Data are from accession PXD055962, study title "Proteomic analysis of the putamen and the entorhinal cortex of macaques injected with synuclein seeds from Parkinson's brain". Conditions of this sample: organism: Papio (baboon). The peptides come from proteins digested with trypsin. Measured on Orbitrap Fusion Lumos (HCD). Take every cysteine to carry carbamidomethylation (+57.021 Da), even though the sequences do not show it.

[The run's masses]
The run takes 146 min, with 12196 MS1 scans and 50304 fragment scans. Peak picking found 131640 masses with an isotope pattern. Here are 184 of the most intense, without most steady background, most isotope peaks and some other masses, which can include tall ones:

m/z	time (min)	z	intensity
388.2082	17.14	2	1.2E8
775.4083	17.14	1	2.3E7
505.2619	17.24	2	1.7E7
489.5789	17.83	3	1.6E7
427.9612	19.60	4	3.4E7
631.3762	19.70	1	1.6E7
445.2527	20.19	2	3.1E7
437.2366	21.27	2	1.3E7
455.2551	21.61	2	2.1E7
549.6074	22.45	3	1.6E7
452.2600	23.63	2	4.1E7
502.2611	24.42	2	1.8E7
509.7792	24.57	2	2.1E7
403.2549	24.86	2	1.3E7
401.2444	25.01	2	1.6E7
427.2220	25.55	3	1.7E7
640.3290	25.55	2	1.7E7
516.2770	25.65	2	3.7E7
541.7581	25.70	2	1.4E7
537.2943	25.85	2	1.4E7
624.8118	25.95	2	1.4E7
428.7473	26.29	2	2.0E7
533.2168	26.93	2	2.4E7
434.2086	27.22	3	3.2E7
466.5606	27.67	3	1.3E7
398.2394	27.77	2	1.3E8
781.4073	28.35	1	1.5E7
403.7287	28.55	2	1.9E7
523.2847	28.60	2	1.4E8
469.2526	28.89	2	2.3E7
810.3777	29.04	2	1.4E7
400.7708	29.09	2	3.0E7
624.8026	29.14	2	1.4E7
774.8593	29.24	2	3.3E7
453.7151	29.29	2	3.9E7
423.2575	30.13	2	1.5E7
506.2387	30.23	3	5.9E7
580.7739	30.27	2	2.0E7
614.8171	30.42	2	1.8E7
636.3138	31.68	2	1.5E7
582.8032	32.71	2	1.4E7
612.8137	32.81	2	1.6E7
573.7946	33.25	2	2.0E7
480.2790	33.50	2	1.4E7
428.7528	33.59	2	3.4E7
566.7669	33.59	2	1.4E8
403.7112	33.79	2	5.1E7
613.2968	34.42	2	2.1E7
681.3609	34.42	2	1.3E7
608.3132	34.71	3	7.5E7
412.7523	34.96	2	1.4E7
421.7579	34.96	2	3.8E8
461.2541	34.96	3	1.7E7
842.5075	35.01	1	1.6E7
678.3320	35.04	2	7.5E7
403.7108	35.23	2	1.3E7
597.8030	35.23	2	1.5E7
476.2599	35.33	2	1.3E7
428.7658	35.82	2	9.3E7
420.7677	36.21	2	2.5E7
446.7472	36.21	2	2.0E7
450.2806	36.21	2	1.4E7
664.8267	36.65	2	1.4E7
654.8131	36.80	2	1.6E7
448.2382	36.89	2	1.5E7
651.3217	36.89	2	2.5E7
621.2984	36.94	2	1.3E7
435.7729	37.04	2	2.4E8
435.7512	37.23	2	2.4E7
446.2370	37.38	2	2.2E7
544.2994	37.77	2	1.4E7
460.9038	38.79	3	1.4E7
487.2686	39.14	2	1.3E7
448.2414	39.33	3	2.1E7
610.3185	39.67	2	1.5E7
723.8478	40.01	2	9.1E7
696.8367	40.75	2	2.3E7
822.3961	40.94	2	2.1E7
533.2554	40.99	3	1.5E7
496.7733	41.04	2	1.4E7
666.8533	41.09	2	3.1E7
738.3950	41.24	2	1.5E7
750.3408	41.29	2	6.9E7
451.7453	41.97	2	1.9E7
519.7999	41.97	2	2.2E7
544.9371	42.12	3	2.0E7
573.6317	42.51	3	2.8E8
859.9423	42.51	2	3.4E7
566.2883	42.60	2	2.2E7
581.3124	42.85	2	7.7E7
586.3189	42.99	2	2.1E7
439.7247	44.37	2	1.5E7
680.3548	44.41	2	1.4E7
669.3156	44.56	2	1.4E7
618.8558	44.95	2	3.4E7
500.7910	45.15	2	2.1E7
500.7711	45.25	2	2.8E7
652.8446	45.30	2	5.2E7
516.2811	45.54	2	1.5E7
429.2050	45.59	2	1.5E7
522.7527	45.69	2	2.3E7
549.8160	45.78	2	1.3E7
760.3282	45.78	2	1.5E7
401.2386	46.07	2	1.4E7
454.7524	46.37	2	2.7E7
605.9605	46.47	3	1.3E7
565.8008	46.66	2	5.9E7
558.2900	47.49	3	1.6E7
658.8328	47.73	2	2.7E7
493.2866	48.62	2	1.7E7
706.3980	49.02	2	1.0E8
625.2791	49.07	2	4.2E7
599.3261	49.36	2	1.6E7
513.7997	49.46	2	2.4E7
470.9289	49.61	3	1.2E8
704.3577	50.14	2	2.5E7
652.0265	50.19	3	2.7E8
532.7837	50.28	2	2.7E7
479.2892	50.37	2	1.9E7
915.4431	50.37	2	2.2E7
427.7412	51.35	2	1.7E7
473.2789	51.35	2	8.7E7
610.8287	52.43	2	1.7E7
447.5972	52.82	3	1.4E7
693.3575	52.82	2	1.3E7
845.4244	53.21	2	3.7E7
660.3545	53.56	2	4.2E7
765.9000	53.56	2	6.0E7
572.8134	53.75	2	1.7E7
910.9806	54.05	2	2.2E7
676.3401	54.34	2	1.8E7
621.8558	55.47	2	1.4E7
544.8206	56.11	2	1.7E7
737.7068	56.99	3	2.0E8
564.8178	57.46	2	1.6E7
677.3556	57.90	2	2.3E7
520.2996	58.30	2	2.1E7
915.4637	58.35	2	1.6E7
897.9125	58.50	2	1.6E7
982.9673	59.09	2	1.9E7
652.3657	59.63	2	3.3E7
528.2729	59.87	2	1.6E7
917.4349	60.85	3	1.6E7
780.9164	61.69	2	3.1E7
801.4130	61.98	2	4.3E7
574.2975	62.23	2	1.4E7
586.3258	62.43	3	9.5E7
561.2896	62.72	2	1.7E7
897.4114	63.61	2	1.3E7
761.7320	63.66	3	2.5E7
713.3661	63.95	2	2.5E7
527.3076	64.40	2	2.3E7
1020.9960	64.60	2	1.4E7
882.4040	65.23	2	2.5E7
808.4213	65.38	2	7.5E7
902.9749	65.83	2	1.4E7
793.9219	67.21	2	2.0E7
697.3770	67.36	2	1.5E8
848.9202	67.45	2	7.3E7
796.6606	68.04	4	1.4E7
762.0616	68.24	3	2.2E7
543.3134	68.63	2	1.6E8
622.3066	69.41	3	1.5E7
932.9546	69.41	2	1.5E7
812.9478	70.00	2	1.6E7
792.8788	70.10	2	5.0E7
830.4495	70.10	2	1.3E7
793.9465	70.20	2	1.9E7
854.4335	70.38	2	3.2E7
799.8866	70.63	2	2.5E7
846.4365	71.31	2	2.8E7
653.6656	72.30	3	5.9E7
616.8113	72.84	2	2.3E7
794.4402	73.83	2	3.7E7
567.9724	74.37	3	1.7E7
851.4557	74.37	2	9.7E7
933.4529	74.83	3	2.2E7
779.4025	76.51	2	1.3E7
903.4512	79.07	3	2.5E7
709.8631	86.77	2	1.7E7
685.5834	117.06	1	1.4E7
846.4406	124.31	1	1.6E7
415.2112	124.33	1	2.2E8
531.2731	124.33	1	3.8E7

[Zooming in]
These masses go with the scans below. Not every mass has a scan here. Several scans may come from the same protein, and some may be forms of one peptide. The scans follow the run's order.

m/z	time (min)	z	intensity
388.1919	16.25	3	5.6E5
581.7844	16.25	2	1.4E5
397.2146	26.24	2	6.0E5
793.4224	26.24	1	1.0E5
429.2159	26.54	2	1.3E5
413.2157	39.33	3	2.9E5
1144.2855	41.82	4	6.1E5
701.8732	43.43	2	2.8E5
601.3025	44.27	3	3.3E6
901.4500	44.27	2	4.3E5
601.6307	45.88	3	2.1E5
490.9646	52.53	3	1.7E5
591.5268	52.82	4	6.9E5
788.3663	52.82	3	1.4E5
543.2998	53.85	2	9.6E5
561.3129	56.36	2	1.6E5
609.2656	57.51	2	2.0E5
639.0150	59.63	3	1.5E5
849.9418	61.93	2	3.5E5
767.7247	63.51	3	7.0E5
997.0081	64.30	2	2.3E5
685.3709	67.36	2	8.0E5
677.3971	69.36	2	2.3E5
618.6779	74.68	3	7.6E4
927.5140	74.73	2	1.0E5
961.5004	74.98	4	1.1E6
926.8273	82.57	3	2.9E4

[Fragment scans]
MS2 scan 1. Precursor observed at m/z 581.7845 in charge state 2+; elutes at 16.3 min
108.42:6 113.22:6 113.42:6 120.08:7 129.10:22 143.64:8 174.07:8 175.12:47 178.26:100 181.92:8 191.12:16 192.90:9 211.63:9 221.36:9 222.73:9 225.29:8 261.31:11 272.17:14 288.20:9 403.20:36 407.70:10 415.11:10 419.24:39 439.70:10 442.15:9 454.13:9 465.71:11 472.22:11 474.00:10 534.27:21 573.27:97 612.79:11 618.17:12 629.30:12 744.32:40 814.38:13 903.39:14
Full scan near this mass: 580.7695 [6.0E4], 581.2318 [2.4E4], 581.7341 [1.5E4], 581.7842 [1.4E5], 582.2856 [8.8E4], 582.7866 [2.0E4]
Matches:
* NKDRDDMIR	99%
Ion assignments: 175.12 (y_1); 288.20 (y_2); 419.24 (y_3); 534.27 (y_4); 403.20 (y_6(2+)); 629.30 (b_5); 744.32 (b_6); 903.39 (y_7-17); 573.27 (precursor-17(2+))

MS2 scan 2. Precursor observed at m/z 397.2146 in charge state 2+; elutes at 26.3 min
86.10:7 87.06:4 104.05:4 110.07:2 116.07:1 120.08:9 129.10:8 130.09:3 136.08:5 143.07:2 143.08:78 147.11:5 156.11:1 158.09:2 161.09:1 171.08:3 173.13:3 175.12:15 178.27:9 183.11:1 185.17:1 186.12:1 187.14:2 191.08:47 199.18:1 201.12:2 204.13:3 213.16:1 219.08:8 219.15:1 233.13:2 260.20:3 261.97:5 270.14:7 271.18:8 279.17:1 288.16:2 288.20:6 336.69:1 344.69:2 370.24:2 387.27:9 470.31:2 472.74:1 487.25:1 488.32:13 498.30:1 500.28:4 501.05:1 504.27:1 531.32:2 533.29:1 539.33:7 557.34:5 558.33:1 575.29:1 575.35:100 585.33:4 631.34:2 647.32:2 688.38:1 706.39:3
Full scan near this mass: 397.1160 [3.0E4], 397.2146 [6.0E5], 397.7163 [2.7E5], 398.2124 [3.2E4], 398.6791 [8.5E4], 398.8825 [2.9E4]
Matches:
* SMSTVIR	99%
Ion assignments: 175.12 (y_1); 288.20 (y_2); 387.27 (y_3); 488.32 (y_4); 575.35 (y_5); 706.39 (y_6); 219.08 (b_2); 158.09 (y_1-17); 271.18 (y_2-17); 370.24 (y_3-17); 470.31 (y_4-18); 557.34 (y_5-18); 558.33 (y_5-17); 279.17 (y_5-18(2+)); 688.38 (y_6-18); 344.69 (y_6-18(2+)); 191.08 (a_2); 173.13 (int(TV-28)); 183.11 (int(TV-18)); 185.17 (int(VI-28)); 201.12 (int(TV)); 213.16 (int(VI)); 270.14 (int(STV-18)); 288.16 (int(STV)); 86.10 (imm. L/I); 104.05 (imm. M)

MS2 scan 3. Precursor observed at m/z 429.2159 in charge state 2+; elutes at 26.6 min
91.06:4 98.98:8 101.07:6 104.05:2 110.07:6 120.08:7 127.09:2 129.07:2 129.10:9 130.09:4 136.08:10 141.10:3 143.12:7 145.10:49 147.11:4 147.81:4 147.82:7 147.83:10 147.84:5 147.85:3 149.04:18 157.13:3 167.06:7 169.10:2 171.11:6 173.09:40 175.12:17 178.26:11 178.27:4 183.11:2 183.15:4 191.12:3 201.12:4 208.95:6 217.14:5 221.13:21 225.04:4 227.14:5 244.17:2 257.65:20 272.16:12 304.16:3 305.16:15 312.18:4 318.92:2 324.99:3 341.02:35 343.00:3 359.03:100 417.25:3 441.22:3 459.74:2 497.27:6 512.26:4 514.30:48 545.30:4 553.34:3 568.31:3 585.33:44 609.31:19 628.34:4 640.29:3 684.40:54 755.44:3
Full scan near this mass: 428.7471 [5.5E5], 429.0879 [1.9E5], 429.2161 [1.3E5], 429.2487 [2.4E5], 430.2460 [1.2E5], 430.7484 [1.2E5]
Matches:
* TFPAEHR	80%
* other	20%
Ion assignments: 175.12 (y_1); 312.18 (y_2); 441.22 (y_3); 512.26 (y_4); 609.31 (y_5); 305.16 (y_5(2+)); 221.13 (a_2); 110.07 (imm. H); 120.08 (imm. F)

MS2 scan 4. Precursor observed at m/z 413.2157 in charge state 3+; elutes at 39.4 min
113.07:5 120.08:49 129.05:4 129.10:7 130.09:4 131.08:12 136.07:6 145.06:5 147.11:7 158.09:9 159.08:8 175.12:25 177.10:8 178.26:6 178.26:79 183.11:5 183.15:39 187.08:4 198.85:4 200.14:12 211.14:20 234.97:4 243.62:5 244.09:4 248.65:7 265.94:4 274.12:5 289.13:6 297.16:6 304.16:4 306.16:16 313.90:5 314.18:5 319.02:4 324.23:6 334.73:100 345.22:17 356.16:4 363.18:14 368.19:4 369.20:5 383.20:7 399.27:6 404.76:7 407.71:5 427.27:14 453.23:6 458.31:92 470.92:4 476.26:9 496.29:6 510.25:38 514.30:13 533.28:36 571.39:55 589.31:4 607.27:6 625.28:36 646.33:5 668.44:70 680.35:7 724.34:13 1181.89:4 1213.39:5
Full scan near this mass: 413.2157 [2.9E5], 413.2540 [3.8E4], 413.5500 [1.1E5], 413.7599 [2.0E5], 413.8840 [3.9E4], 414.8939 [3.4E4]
Matches:
* KGQISVDGFMR	99%
Ion assignments: 175.12 (y_1); 306.16 (y_2); 453.23 (y_3); 510.25 (y_4); 625.28 (y_5); 724.34 (y_6); 314.18 (b_3); 427.27 (b_4); 514.30 (b_5); 158.09 (y_1-17); 289.13 (y_2-17); 607.27 (y_5-18); 297.16 (b_3-17); 496.29 (b_5-18); 248.65 (b_5-18(2+)); 399.27 (a_4); 120.08 (imm. F)

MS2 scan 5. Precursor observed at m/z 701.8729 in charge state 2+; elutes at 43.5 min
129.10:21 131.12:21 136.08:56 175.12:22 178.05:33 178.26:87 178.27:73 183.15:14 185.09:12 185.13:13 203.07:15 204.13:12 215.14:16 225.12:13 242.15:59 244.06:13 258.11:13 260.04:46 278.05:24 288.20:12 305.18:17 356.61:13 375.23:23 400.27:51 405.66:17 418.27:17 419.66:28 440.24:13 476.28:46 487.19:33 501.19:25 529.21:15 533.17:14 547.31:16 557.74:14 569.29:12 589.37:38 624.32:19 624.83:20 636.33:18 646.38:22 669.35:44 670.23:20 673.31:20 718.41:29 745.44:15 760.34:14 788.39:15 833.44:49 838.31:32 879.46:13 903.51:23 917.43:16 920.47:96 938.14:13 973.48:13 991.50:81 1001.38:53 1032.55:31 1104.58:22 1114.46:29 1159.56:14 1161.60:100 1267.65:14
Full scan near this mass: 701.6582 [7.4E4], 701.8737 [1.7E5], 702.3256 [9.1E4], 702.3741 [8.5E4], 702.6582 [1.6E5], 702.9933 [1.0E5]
Matches:
* IQEEGTVVELTGK	99%
Ion assignments: 204.13 (y_2); 305.18 (y_3); 418.27 (y_4); 547.31 (y_5); 646.38 (y_6); 745.44 (y_7); 903.51 (y_9); 1032.55 (y_10); 1161.60 (y_11); 242.15 (b_2); 129.10 (y_1-18); 636.33 (y_12-18(2+)); 225.12 (b_2-17)
Another precursor seems to contribute: CNEEHPAYLASDEITTVR (3+, m/z 702.32): 175.12 (y_1); 375.23 (y_3); 476.28 (y_4); 533.17 (b_4); 589.37 (y_5); 670.23 (b_5); 718.41 (y_6); 833.44 (y_7); 838.31 (b_7); 920.47 (y_8); 991.50 (y_9); 1001.38 (b_8); 1104.58 (y_10); 1114.46 (b_9); 1267.65 (y_11)

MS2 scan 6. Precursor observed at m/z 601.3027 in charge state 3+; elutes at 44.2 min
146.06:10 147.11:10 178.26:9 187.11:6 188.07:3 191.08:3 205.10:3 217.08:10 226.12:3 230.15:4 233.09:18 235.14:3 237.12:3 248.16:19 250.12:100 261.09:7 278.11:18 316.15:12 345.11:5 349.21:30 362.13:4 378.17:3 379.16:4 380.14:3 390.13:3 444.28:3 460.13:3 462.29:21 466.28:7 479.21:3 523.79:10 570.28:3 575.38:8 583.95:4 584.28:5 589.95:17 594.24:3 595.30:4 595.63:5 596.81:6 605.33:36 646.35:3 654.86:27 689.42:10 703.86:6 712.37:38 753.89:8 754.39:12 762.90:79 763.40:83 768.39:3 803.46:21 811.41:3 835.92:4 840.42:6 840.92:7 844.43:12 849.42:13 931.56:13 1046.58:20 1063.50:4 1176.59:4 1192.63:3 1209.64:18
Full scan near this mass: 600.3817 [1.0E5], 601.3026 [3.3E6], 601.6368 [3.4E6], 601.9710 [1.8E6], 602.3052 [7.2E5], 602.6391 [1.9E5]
Matches:
* NYTDVYDKNNLLTTK	99%
Ion assignments: 147.11 (y_1); 248.16 (y_2); 349.21 (y_3); 462.29 (y_4); 575.38 (y_5); 689.42 (y_6); 803.46 (y_7); 931.56 (y_8); 466.28 (y_8(2+)); 1046.58 (y_9); 523.79 (y_9(2+)); 1209.64 (y_10); 605.33 (y_10(2+)); 654.86 (y_11(2+)); 712.37 (y_12(2+)); 762.90 (y_13(2+)); 844.43 (y_14(2+)); 278.11 (b_2); 379.16 (b_3); 230.15 (y_2-18); 444.28 (y_4-18); 1192.63 (y_10-17); 596.81 (y_10-17(2+)); 646.35 (y_11-17(2+)); 703.86 (y_12-17(2+)); 753.89 (y_13-18(2+)); 754.39 (y_13-17(2+)); 261.09 (b_2-17); 362.13 (b_3-17); 250.12 (a_2); 595.30 (precursor-18(3+)); 595.63 (precursor-17(3+)); 217.08 (int(TD)); 316.15 (int(TDV)); 378.17 (int(DVY)); 380.14 (int(YTD)); 479.21 (int(YTDV)); 763.40 (y_13(2+) iso1)

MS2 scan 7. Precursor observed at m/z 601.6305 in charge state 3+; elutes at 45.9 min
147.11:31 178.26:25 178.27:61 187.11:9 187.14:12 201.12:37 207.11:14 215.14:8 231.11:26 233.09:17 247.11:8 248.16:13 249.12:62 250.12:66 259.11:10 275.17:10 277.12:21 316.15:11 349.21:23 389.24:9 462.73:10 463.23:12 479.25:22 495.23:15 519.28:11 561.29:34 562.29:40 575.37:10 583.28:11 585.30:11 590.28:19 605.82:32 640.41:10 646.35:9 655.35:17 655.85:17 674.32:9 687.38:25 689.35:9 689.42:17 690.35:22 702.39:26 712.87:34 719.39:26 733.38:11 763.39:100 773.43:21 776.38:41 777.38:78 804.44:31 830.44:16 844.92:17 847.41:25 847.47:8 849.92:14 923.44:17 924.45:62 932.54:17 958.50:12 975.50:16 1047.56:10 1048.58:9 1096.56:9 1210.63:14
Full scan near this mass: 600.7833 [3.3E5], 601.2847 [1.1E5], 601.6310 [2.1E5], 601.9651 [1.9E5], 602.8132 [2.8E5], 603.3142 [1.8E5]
Compared with scan 6, the neutral mass is about 0.98 Da heavier. The peaks in common include scan 6's y_1, y_2, y_3, y_5 and y_6. Moved by the same mass, divided by the ion's charge: that scan's y_7 to 804.44, y_8 to 932.54, y_9 to 1047.56, y_10 to 1210.63, y_10(2+) to 605.82.
Matches:
* NYTDVYDKN(+0.98)NLLTTK	95%
* NYTDVYDKNN(+0.98)LLTTK	5%
Positional isomers that this scan does not fully resolve.
Ion assignments (top candidate): 147.11 (y_1); 248.16 (y_2); 349.21 (y_3); 575.37 (y_5); 689.42 (y_6); 804.44 (y_7); 932.54 (y_8); 1047.56 (y_9); 1210.63 (y_10); 605.82 (y_10(2+)); 655.35 (y_11(2+)); 712.87 (y_12(2+)); 763.39 (y_13(2+)); 844.92 (y_14(2+)); 646.35 (y_11-18(2+)); 250.12 (a_2); 316.15 (int(TDV)); 655.85 (y_11(2+) iso1)

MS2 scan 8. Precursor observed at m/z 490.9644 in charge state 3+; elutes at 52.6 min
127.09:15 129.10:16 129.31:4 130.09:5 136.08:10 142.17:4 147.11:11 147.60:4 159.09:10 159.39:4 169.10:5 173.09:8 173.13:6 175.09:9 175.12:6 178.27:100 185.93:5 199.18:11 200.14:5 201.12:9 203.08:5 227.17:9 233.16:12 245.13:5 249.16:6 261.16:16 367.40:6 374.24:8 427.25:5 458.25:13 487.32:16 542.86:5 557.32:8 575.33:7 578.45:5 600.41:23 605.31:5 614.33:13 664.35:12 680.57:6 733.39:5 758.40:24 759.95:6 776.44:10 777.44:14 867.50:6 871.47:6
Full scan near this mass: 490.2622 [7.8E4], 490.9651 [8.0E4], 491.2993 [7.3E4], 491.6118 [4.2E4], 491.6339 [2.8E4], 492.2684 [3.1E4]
Matches:
* RAVMVSNILLINK	99%
Ion assignments: 147.11 (y_1); 261.16 (y_2); 374.24 (y_3); 487.32 (y_4); 600.41 (y_5); 458.25 (b_4); 557.32 (b_5); 758.40 (b_7); 871.47 (b_8); 129.10 (y_1-18); 130.09 (y_1-17)

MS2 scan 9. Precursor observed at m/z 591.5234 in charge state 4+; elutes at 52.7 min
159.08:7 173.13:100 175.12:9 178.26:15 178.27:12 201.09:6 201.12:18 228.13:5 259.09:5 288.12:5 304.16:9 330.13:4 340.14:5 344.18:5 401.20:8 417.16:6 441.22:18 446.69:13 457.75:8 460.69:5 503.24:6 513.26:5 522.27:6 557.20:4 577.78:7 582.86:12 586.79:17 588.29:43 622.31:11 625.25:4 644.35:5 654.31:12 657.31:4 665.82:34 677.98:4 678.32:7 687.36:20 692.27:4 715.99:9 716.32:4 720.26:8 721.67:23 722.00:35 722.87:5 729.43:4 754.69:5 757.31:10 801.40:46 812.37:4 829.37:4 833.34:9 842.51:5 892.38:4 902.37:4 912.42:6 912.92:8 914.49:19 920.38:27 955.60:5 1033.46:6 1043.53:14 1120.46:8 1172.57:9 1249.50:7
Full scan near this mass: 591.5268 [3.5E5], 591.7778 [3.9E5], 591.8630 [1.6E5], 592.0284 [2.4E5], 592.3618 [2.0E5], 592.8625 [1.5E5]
Matches:
* TVMAHGCYLSAEELNVFHER	90%
Ion assignments: 175.12 (y_1); 304.16 (y_2); 441.22 (y_3); 588.29 (y_4); 687.36 (y_5); 344.18 (y_5(2+)); 801.40 (y_6); 401.20 (y_6(2+)); 914.49 (y_7); 457.75 (y_7(2+)); 1043.53 (y_8); 522.27 (y_8(2+)); 1172.57 (y_9); 586.79 (y_9(2+)); 622.31 (y_10(2+)); 665.82 (y_11(2+)); 912.42 (y_15(2+)); 654.31 (y_16(3+)); 677.98 (y_17(3+)); 721.67 (y_18(3+)); 754.69 (y_19(3+)); 201.12 (b_2); 757.31 (b_7); 920.38 (b_8); 460.69 (b_8(2+)); 1033.46 (b_9); 513.26 (y_8-18(2+)); 577.78 (y_9-18(2+)); 657.31 (y_11-17(2+)); 902.37 (b_8-18); 173.13 (a_2); 892.38 (a_8); 159.08 (int(SA)); 201.09 (int(AE)); 228.13 (int(LN)); 259.09 (int(EE)); 288.12 (int(SAE)); 330.13 (int(AEE)); 340.14 (int(MAH)); 417.16 (int(SAEE)); 678.32 (y_17(3+) iso1); 722.00 (y_18(3+) iso1); 912.92 (y_15(2+) iso1)

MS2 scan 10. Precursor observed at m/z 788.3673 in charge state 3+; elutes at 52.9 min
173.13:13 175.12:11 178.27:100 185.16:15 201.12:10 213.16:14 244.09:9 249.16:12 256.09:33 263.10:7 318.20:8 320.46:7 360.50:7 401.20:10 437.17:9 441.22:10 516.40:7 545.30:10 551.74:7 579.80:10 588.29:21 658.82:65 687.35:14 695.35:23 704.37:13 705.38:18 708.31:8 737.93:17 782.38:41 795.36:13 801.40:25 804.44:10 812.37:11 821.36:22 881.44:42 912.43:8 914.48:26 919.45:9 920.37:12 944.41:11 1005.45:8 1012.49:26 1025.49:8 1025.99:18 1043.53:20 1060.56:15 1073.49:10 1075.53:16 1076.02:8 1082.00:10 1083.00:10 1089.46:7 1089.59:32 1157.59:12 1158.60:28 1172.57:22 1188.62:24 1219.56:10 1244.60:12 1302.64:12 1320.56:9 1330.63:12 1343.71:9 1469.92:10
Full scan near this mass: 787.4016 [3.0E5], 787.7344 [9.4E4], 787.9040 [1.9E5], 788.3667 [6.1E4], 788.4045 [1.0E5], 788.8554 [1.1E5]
The same neutral mass as scan 9, at another charge and at about the same time. Shared peaks include that scan's y_4, y_5, y_6, y_6(2+), y_7, y_8, y_9 and y_15(2+).
Matches:
* TVMAHGCYLSAEELNVFHER	99%
Ion assignments: 175.12 (y_1); 441.22 (y_3); 588.29 (y_4); 687.35 (y_5); 801.40 (y_6); 401.20 (y_6(2+)); 914.48 (y_7); 1043.53 (y_8); 1172.57 (y_9); 1330.63 (y_11); 912.43 (y_15(2+)); 1082.00 (y_18(2+)); 201.12 (b_2); 920.37 (b_8); 1320.56 (b_12); 551.74 (b_10-18(2+)); 173.13 (a_2)
Another precursor seems to contribute: SSFDQMVSGTSFQR (2+, m/z 788.86): 437.17 (b_4); 695.35 (y_6); 782.38 (y_7); 881.44 (y_8); 1012.49 (y_9)

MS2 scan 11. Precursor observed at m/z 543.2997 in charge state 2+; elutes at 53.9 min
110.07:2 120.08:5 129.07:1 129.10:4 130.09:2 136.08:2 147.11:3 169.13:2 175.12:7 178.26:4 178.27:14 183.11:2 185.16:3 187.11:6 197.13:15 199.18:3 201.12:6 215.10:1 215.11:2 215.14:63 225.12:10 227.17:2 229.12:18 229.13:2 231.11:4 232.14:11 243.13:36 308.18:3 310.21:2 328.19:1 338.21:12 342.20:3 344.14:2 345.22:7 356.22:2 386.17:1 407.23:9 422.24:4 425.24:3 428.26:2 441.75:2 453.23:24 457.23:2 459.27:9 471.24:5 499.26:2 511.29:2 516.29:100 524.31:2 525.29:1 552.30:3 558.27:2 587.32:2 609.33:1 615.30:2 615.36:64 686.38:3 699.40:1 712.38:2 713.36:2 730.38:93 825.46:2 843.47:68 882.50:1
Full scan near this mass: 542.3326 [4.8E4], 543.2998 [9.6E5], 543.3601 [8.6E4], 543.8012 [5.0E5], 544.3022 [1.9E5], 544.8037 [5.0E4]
Matches:
* ELLDVGNIGR	99%
Ion assignments: 175.12 (y_1); 232.14 (y_2); 345.22 (y_3); 459.27 (y_4); 516.29 (y_5); 615.36 (y_6); 308.18 (y_6(2+)); 730.38 (y_7); 843.47 (y_8); 422.24 (y_8(2+)); 243.13 (b_2); 356.22 (b_3); 471.24 (b_4); 215.11 (y_2-17); 499.26 (y_5-17); 712.38 (y_7-18); 713.36 (y_7-17); 825.46 (y_8-18); 225.12 (b_2-18); 338.21 (b_3-18); 453.23 (b_4-18); 552.30 (b_5-18); 609.33 (b_6-18); 215.14 (a_2); 187.11 (int(DV-28)); 199.18 (int(LL-28)); 201.12 (int(LD-28)); 215.10 (int(DV)); 227.17 (int(LL)); 229.12 (int(LD)); 328.19 (int(LDV)); 342.20 (int(LLD)); 386.17 (int(DVGN))

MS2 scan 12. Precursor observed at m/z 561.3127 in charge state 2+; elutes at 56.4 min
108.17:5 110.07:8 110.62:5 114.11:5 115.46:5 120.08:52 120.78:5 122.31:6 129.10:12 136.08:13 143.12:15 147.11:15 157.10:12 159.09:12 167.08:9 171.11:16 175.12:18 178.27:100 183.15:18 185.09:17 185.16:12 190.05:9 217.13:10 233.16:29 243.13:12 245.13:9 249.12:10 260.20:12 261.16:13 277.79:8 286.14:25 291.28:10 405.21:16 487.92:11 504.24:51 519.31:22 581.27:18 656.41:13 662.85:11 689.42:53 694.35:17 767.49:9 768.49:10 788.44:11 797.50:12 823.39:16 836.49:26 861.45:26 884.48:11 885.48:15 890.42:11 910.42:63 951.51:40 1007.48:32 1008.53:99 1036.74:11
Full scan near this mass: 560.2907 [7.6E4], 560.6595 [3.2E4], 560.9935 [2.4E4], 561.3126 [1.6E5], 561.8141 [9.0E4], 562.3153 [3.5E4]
Matches:
* IGDFGLATSLK	99%
Ion assignments: 147.11 (y_1); 260.20 (y_2); 519.31 (y_5); 689.42 (y_7); 836.49 (y_8); 951.51 (y_9); 1008.53 (y_10); 171.11 (b_2); 286.14 (b_3); 129.10 (y_1-18); 143.12 (a_2); 120.08 (imm. F)

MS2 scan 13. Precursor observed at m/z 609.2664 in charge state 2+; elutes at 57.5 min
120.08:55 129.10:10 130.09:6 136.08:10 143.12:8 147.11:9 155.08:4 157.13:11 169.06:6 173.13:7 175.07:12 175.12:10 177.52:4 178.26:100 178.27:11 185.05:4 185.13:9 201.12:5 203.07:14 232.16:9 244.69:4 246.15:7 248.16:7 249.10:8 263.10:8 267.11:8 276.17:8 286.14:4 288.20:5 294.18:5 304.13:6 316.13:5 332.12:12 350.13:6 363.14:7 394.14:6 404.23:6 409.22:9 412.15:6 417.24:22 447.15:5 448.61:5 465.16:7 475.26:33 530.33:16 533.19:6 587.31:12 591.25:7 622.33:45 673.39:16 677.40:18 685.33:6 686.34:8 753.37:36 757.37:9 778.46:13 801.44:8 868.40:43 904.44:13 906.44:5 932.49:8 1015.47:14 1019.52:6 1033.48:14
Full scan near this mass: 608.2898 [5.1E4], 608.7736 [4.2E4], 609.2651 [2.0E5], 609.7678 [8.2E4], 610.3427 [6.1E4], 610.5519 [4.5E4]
Matches:
* DSFDMFAQTR	99%
Ion assignments: 175.12 (y_1); 276.17 (y_2); 404.23 (y_3); 475.26 (y_4); 622.33 (y_5); 753.37 (y_6); 868.40 (y_7); 1015.47 (y_8); 203.07 (b_2); 350.13 (b_3); 465.16 (b_4); 185.05 (b_2-18); 332.12 (b_3-18); 447.15 (b_4-18); 175.07 (a_2); 120.08 (imm. F)

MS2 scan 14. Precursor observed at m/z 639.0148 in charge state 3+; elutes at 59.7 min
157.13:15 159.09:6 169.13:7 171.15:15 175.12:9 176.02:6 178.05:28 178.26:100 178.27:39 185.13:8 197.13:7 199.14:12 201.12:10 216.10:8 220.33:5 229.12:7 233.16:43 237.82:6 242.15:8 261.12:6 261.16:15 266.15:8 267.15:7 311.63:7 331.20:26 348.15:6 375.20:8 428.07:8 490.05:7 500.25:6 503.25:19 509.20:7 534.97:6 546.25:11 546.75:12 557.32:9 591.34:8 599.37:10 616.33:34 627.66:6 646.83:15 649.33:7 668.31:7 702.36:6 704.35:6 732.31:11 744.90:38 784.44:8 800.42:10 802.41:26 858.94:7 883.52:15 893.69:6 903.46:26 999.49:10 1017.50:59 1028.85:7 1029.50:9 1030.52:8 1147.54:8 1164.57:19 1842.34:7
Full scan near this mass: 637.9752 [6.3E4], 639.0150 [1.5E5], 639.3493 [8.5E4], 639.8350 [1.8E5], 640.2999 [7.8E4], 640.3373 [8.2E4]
Matches:
* VVVEPVGPVDFKPETFR	90%
Ion assignments: 175.12 (y_1); 649.33 (y_5); 646.83 (y_11(2+)); 744.90 (y_13(2+)); 858.94 (y_15(2+)); 199.14 (b_2); 800.42 (y_14-18(2+)); 171.15 (a_2)
Another precursor seems to contribute: IFNTWLGDPSK (2+, m/z 639.33): 261.16 (b_2); 331.20 (y_3); 375.20 (b_3); 503.25 (y_5); 616.33 (y_6); 802.41 (y_7); 903.46 (y_8); 1017.50 (y_9); 1164.57 (y_10)

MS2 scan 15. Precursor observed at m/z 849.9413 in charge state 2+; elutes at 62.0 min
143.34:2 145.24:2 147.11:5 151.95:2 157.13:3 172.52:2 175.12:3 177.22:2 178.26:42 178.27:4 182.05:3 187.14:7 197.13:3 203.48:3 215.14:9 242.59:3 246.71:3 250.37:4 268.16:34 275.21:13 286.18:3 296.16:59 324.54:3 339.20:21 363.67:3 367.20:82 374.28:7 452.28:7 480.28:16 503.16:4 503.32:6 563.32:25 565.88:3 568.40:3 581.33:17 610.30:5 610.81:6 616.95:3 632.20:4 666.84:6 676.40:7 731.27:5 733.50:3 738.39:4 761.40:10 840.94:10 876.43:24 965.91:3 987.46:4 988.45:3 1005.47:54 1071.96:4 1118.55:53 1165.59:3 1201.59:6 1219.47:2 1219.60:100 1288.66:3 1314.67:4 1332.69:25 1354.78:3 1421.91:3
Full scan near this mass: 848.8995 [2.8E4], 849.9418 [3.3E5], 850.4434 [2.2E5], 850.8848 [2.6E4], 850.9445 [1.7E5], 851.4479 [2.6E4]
Matches:
* (-17.03)-QLAALTLEDEEEVKK	99%
Ion assignments: 147.11 (y_1); 275.21 (y_2); 374.28 (y_3); 503.32 (y_4); 761.40 (y_6); 876.43 (y_7); 1005.47 (y_8); 1118.55 (y_9); 1219.60 (y_10); 610.30 (y_10(2+)); 1332.69 (y_11); 666.84 (y_11(2+)); 296.16 (b_3); 367.20 (b_4); 480.28 (b_5); 581.33 (b_6); 987.46 (y_8-18); 988.45 (y_8-17); 1201.59 (y_10-18); 1314.67 (y_11-18); 563.32 (b_6-18); 676.40 (b_7-18); 197.13 (a_2); 268.16 (a_3); 339.20 (a_4); 452.28 (a_5); 840.94 (precursor-18(2+)); 187.14 (int(LT-28)); 215.14 (int(LT)); 286.18 (int(ALT)); 503.16 (int(EDEE)); 610.81 (y_10(2+) iso1)

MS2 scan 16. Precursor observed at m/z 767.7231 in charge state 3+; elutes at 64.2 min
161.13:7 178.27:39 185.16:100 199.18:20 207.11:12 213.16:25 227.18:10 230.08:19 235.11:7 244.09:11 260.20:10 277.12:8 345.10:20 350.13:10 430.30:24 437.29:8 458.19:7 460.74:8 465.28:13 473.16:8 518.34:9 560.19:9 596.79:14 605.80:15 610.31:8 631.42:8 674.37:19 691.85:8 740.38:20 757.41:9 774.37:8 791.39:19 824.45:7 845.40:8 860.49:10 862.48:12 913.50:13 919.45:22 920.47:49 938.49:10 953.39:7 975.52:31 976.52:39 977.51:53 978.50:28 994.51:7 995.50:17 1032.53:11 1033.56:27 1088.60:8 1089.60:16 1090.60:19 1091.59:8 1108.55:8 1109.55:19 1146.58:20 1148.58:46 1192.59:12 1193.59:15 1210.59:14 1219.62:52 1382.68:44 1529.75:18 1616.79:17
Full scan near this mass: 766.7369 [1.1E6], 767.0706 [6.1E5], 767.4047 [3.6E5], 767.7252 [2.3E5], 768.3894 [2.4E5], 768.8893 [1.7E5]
Matches: no confident match

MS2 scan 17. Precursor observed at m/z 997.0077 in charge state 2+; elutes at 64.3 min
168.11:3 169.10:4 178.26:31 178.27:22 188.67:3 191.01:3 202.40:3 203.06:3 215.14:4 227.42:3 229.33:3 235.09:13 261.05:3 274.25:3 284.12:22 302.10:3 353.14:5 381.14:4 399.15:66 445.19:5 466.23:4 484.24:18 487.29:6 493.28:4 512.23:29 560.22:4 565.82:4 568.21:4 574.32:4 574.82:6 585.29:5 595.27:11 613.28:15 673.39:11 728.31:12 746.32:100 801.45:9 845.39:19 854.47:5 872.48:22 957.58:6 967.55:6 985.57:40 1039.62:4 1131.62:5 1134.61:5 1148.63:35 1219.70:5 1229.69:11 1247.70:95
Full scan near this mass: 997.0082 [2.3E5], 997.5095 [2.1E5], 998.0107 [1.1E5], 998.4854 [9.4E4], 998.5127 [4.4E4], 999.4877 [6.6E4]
Matches:
* KGSITSVQAIYVPADDLTD	99%
Ion assignments: 235.09 (y_2); 746.32 (y_7); 845.39 (y_8); 487.29 (b_5); 574.32 (b_6); 673.39 (b_7); 801.45 (b_8); 872.48 (b_9); 985.57 (b_10); 493.28 (b_10(2+)); 1148.63 (b_11); 574.82 (b_11(2+)); 1247.70 (b_12); 445.19 (y_4-18); 560.22 (y_5-18); 728.31 (y_7-18); 168.11 (b_2-18); 169.10 (b_2-17); 854.47 (b_9-18); 967.55 (b_10-18); 565.82 (b_11-18(2+)); 1229.69 (b_12-18); 1219.70 (a_12); 215.14 (int(IT)); 284.12 (int(PAD)); 302.10 (int(ADD)); 399.15 (int(PADD)); 512.23 (int(PADDL)); 613.28 (int(PADDLT))

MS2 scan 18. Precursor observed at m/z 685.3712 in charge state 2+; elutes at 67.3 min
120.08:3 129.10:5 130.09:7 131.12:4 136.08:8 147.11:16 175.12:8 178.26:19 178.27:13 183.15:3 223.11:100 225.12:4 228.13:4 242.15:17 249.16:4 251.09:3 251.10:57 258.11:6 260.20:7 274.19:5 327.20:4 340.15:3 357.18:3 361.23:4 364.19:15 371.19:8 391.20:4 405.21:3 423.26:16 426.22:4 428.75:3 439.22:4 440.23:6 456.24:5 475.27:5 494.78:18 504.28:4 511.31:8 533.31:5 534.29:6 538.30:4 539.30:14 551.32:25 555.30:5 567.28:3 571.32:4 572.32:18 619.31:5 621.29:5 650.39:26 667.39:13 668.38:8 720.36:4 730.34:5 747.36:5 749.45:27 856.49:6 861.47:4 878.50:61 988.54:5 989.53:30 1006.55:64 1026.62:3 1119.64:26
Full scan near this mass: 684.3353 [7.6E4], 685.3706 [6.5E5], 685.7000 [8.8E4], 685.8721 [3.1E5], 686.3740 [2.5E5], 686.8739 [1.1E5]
Matches:
* SYIQEVVQYIK	99%
Ion assignments: 147.11 (y_1); 260.20 (y_2); 423.26 (y_3); 551.32 (y_4); 650.39 (y_5); 749.45 (y_6); 878.50 (y_7); 1006.55 (y_8); 1119.64 (y_9); 251.10 (b_2); 364.19 (b_3); 621.29 (b_5); 720.36 (b_6); 129.10 (y_1-18); 130.09 (y_1-17); 533.31 (y_4-18); 534.29 (y_4-17); 861.47 (y_7-17); 988.54 (y_8-18); 989.53 (y_8-17); 494.78 (y_8-18(2+)); 223.11 (a_2); 228.13 (int(VQ)); 242.15 (int(IQ)); 258.11 (int(QE)); 327.20 (int(VVQ)); 357.18 (int(QEV)); 371.19 (int(IQE)); 391.20 (int(VQY)); 405.21 (int(YIQ)); 456.24 (int(QEVV)); 504.28 (int(VQYI)); 136.08 (imm. Y)

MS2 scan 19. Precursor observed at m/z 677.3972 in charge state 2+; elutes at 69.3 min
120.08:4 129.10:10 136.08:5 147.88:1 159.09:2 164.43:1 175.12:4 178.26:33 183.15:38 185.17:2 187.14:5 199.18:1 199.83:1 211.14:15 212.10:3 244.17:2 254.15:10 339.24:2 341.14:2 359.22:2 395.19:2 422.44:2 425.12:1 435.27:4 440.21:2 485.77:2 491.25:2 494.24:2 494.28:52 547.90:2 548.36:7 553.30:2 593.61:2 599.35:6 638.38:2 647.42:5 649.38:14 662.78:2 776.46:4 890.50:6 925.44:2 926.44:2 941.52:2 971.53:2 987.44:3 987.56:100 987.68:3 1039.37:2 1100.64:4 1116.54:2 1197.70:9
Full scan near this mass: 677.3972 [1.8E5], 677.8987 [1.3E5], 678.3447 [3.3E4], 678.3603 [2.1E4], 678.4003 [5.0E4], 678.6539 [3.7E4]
Matches:
* GVPIPNEVIFIR	99%
Ion assignments: 175.12 (y_1); 435.27 (y_3); 548.36 (y_4); 647.42 (y_5); 776.46 (y_6); 890.50 (y_7); 987.56 (y_8); 494.28 (y_8(2+)); 1100.64 (y_9); 1197.70 (y_10); 599.35 (y_10(2+)); 254.15 (b_3); 485.77 (y_8-17(2+)); 129.10 (a_2); 183.15 (int(PI-28)); 211.14 (int(PI)); 212.10 (int(PN)); 341.14 (int(PNE)); 440.21 (int(PNEV)); 553.30 (int(PNEVI)); 120.08 (imm. F)

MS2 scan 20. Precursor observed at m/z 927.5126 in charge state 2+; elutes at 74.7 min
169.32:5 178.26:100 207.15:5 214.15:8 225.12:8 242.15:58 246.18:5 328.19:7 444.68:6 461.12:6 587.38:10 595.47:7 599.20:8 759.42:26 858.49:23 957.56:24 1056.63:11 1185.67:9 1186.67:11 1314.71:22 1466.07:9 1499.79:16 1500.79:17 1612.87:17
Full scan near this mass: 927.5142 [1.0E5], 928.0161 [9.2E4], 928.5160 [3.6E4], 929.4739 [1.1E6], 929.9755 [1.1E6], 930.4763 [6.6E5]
Matches:
* IQINAEEVVVGDLVEVK	99%
Ion assignments: 246.18 (y_2); 587.38 (y_5); 759.42 (y_7); 858.49 (y_8); 957.56 (y_9); 1056.63 (y_10); 1185.67 (y_11); 1314.71 (y_12); 1499.79 (y_14); 1612.87 (y_15); 242.15 (b_2); 225.12 (b_2-17); 214.15 (a_2); 328.19 (int(EVV)); 1186.67 (y_11 iso1); 1500.79 (y_14 iso1)

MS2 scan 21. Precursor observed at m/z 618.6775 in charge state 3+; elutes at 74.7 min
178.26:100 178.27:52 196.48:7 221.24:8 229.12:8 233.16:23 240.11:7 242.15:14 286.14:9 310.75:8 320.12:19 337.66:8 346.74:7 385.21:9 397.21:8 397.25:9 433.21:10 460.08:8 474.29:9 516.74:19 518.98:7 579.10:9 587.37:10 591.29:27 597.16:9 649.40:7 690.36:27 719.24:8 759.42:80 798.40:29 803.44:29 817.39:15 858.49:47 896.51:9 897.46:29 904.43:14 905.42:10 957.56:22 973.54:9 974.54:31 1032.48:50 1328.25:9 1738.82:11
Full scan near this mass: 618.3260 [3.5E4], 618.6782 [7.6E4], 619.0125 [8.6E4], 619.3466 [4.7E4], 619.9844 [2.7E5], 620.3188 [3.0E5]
The same neutral mass as scan 20, in a different charge state and at about the same time. The peaks in common include scan 20's b_2, y_5, y_7, y_8 and y_9.
Matches:
* IQINAEEVVVGDLVEVK	90%
Ion assignments: 474.29 (y_4); 587.37 (y_5); 759.42 (y_7); 858.49 (y_8); 957.56 (y_9); 242.15 (b_2); 798.40 (b_7); 897.46 (b_8); 286.14 (int(GDL)); 385.21 (int(VGDL))

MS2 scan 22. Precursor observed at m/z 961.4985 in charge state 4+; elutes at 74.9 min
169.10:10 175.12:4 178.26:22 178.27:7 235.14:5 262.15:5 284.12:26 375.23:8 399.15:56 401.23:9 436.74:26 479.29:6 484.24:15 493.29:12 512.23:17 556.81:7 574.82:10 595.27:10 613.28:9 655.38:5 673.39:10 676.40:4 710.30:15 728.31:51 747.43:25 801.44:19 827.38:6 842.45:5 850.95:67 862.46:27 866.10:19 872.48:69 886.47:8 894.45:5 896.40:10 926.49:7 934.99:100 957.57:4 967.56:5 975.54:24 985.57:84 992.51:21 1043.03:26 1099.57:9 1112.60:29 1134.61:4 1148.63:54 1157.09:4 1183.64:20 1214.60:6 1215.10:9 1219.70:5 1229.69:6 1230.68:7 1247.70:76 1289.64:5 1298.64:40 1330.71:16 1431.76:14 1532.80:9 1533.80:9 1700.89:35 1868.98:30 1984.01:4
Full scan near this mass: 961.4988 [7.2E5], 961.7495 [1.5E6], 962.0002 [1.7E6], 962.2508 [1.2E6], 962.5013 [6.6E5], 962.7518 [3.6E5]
Compared with scan 17, this peptide measures about 1849.96 Da heavier. The peaks in common include that scan's b_7, b_8, b_9, b_10, b_10(2+), b_11, b_11(2+) and b_12.
Matches:
* KGSITSVQAIYVPADDLTDPAPATTFAHLDATTVLSR	99%
Ion assignments: 175.12 (y_1); 262.15 (y_2); 375.23 (y_3); 676.40 (y_6); 747.43 (y_7); 862.46 (y_8); 975.54 (y_9); 1112.60 (y_10); 556.81 (y_10(2+)); 1183.64 (y_11); 1330.71 (y_12); 1431.76 (y_13); 1532.80 (y_14); 1700.89 (y_16); 850.95 (y_16(2+)); 886.47 (y_17(2+)); 1868.98 (y_18); 934.99 (y_18(2+)); 1984.01 (y_19); 992.51 (y_19(2+)); 1043.03 (y_20(2+)); 1099.57 (y_21(2+)); 1157.09 (y_22(2+)); 1214.60 (y_23(2+)); 1298.64 (y_25(2+)); 866.10 (y_25(3+)); 673.39 (b_7); 801.44 (b_8); 401.23 (b_8(2+)); 872.48 (b_9); 436.74 (b_9(2+)); 985.57 (b_10); 493.29 (b_10(2+)); 1148.63 (b_11); 574.82 (b_11(2+)); 1247.70 (b_12); 1289.64 (y_25-18(2+)); 169.10 (b_2-17); 235.14 (b_5-18(2+)); 655.38 (b_7-18); 967.56 (b_10-18); 1229.69 (b_12-18); 957.57 (a_10); 1219.70 (a_12); 284.12 (int(PAD)); 399.15 (int(PADD)); 512.23 (int(PADDL)); 613.28 (int(PADDLT)); 1215.10 (y_23(2+) iso1); 1230.68 (b_12-18 iso1); 1533.80 (y_14 iso1)

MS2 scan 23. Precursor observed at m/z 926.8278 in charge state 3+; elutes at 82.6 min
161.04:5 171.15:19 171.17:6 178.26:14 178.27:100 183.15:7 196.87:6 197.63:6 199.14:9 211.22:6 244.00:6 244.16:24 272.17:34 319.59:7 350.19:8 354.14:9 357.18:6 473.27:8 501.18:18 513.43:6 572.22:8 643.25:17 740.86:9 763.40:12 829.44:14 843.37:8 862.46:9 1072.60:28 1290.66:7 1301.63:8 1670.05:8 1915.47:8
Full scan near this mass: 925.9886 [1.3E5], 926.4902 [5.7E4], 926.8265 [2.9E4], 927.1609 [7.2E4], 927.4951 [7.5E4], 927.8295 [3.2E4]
Matches:
* VVSLDENFHPVNELIPLVYIQDPK	90%
Ion assignments: 244.16 (y_2); 763.40 (y_6); 862.46 (y_7); 1072.60 (y_9); 1290.66 (y_22(2+)); 199.14 (b_2); 740.86 (b_13(2+)); 171.15 (a_2); 357.18 (int(NEL)); 473.27 (int(PLVY))

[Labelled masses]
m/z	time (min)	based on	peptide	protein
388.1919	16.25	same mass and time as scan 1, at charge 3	NKDRDDMIR	ATP2B4
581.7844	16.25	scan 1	NKDRDDMIR	ATP2B4
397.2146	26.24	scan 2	SMSTVIR	ATP2B4
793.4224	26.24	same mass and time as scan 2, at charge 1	SMSTVIR	ATP2B4
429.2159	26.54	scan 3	TFPAEHR (uncertain)	GDA, if the peptide is right
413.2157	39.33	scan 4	KGQISVDGFMR	PLCB1
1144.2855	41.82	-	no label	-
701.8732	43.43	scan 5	IQEEGTVVELTGK	Alpha-2-macroglobulin (A0A8I5NIG6)
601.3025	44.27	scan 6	NYTDVYDKNNLLTTK	GDA
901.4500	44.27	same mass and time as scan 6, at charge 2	NYTDVYDKNNLLTTK	GDA
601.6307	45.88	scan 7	NYTDVYDKN(+0.98)NLLTTK (site uncertain)	GDA
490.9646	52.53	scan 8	RAVMVSNILLINK	GDA
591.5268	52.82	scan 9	TVMAHGCYLSAEELNVFHER	GDA
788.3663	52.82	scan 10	TVMAHGCYLSAEELNVFHER	GDA
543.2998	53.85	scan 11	ELLDVGNIGR	PLCB1
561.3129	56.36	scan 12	IGDFGLATSLK	EIF2AK2
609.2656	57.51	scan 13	DSFDMFAQTR	TOM1L2
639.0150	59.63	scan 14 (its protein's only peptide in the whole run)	VVVEPVGPVDFKPETFR	MRPL37 (rests on one peptide)
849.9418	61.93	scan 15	(-17.03)-QLAALTLEDEEEVKK	PLCB1
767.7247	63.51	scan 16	no label	-
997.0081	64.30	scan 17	KGSITSVQAIYVPADDLTD	ATP5F1B
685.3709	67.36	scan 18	SYIQEVVQYIK	PLCB1
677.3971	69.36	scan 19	GVPIPNEVIFIR	Alpha-2-macroglobulin (A0A8I5NIG6)
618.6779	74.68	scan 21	IQINAEEVVVGDLVEVK	ATP1A2
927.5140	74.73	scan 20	IQINAEEVVVGDLVEVK	ATP1A2
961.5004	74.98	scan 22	KGSITSVQAIYVPADDLTDPAPATTFAHLDATTVLSR	ATP5F1B
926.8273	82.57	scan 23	VVSLDENFHPVNELIPLVYIQDPK	Alpha-2-macroglobulin (A0A8I5NIG6)

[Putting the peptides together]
- Scans 1 and 2: 2 peptides of Calcium-transporting ATPase (ATP2B4, A0A096MSR2, Papio anubis). These scans cover residues 574-580 and 616-624 of its 1170 residues.
- Scans 4, 11, 15 and 18: 4 peptides of 1-phosphatidylinositol 4,5-bisphosphate phosphodiesterase (PLCB1, A0A096NVH5, Papio anubis). These scans cover residues 88-97, 287-297, 826-840 and 1101-1111 of its 1216 residues.
- Scans 5, 19 and 23: 3 peptides of Alpha-2-macroglobulin (A0A8I5NIG6, Papio anubis). These scans cover residues 148-171, 326-338 and 376-387 of its 1512 residues.
- Scans 6, 7, 8, 9 and 10: 3 peptides of Guanine deaminase (GDA, A0A096P1R9, Papio anubis). These scans cover residues 260-294 and 345-357 of its 472 residues. Scan 3 may belong here too.
- Scans 17 and 22: 2 peptides of ATP synthase subunit beta (ATP5F1B, A0A096MYH7, Papio anubis). These scans cover residues 351-387 of its 529 residues.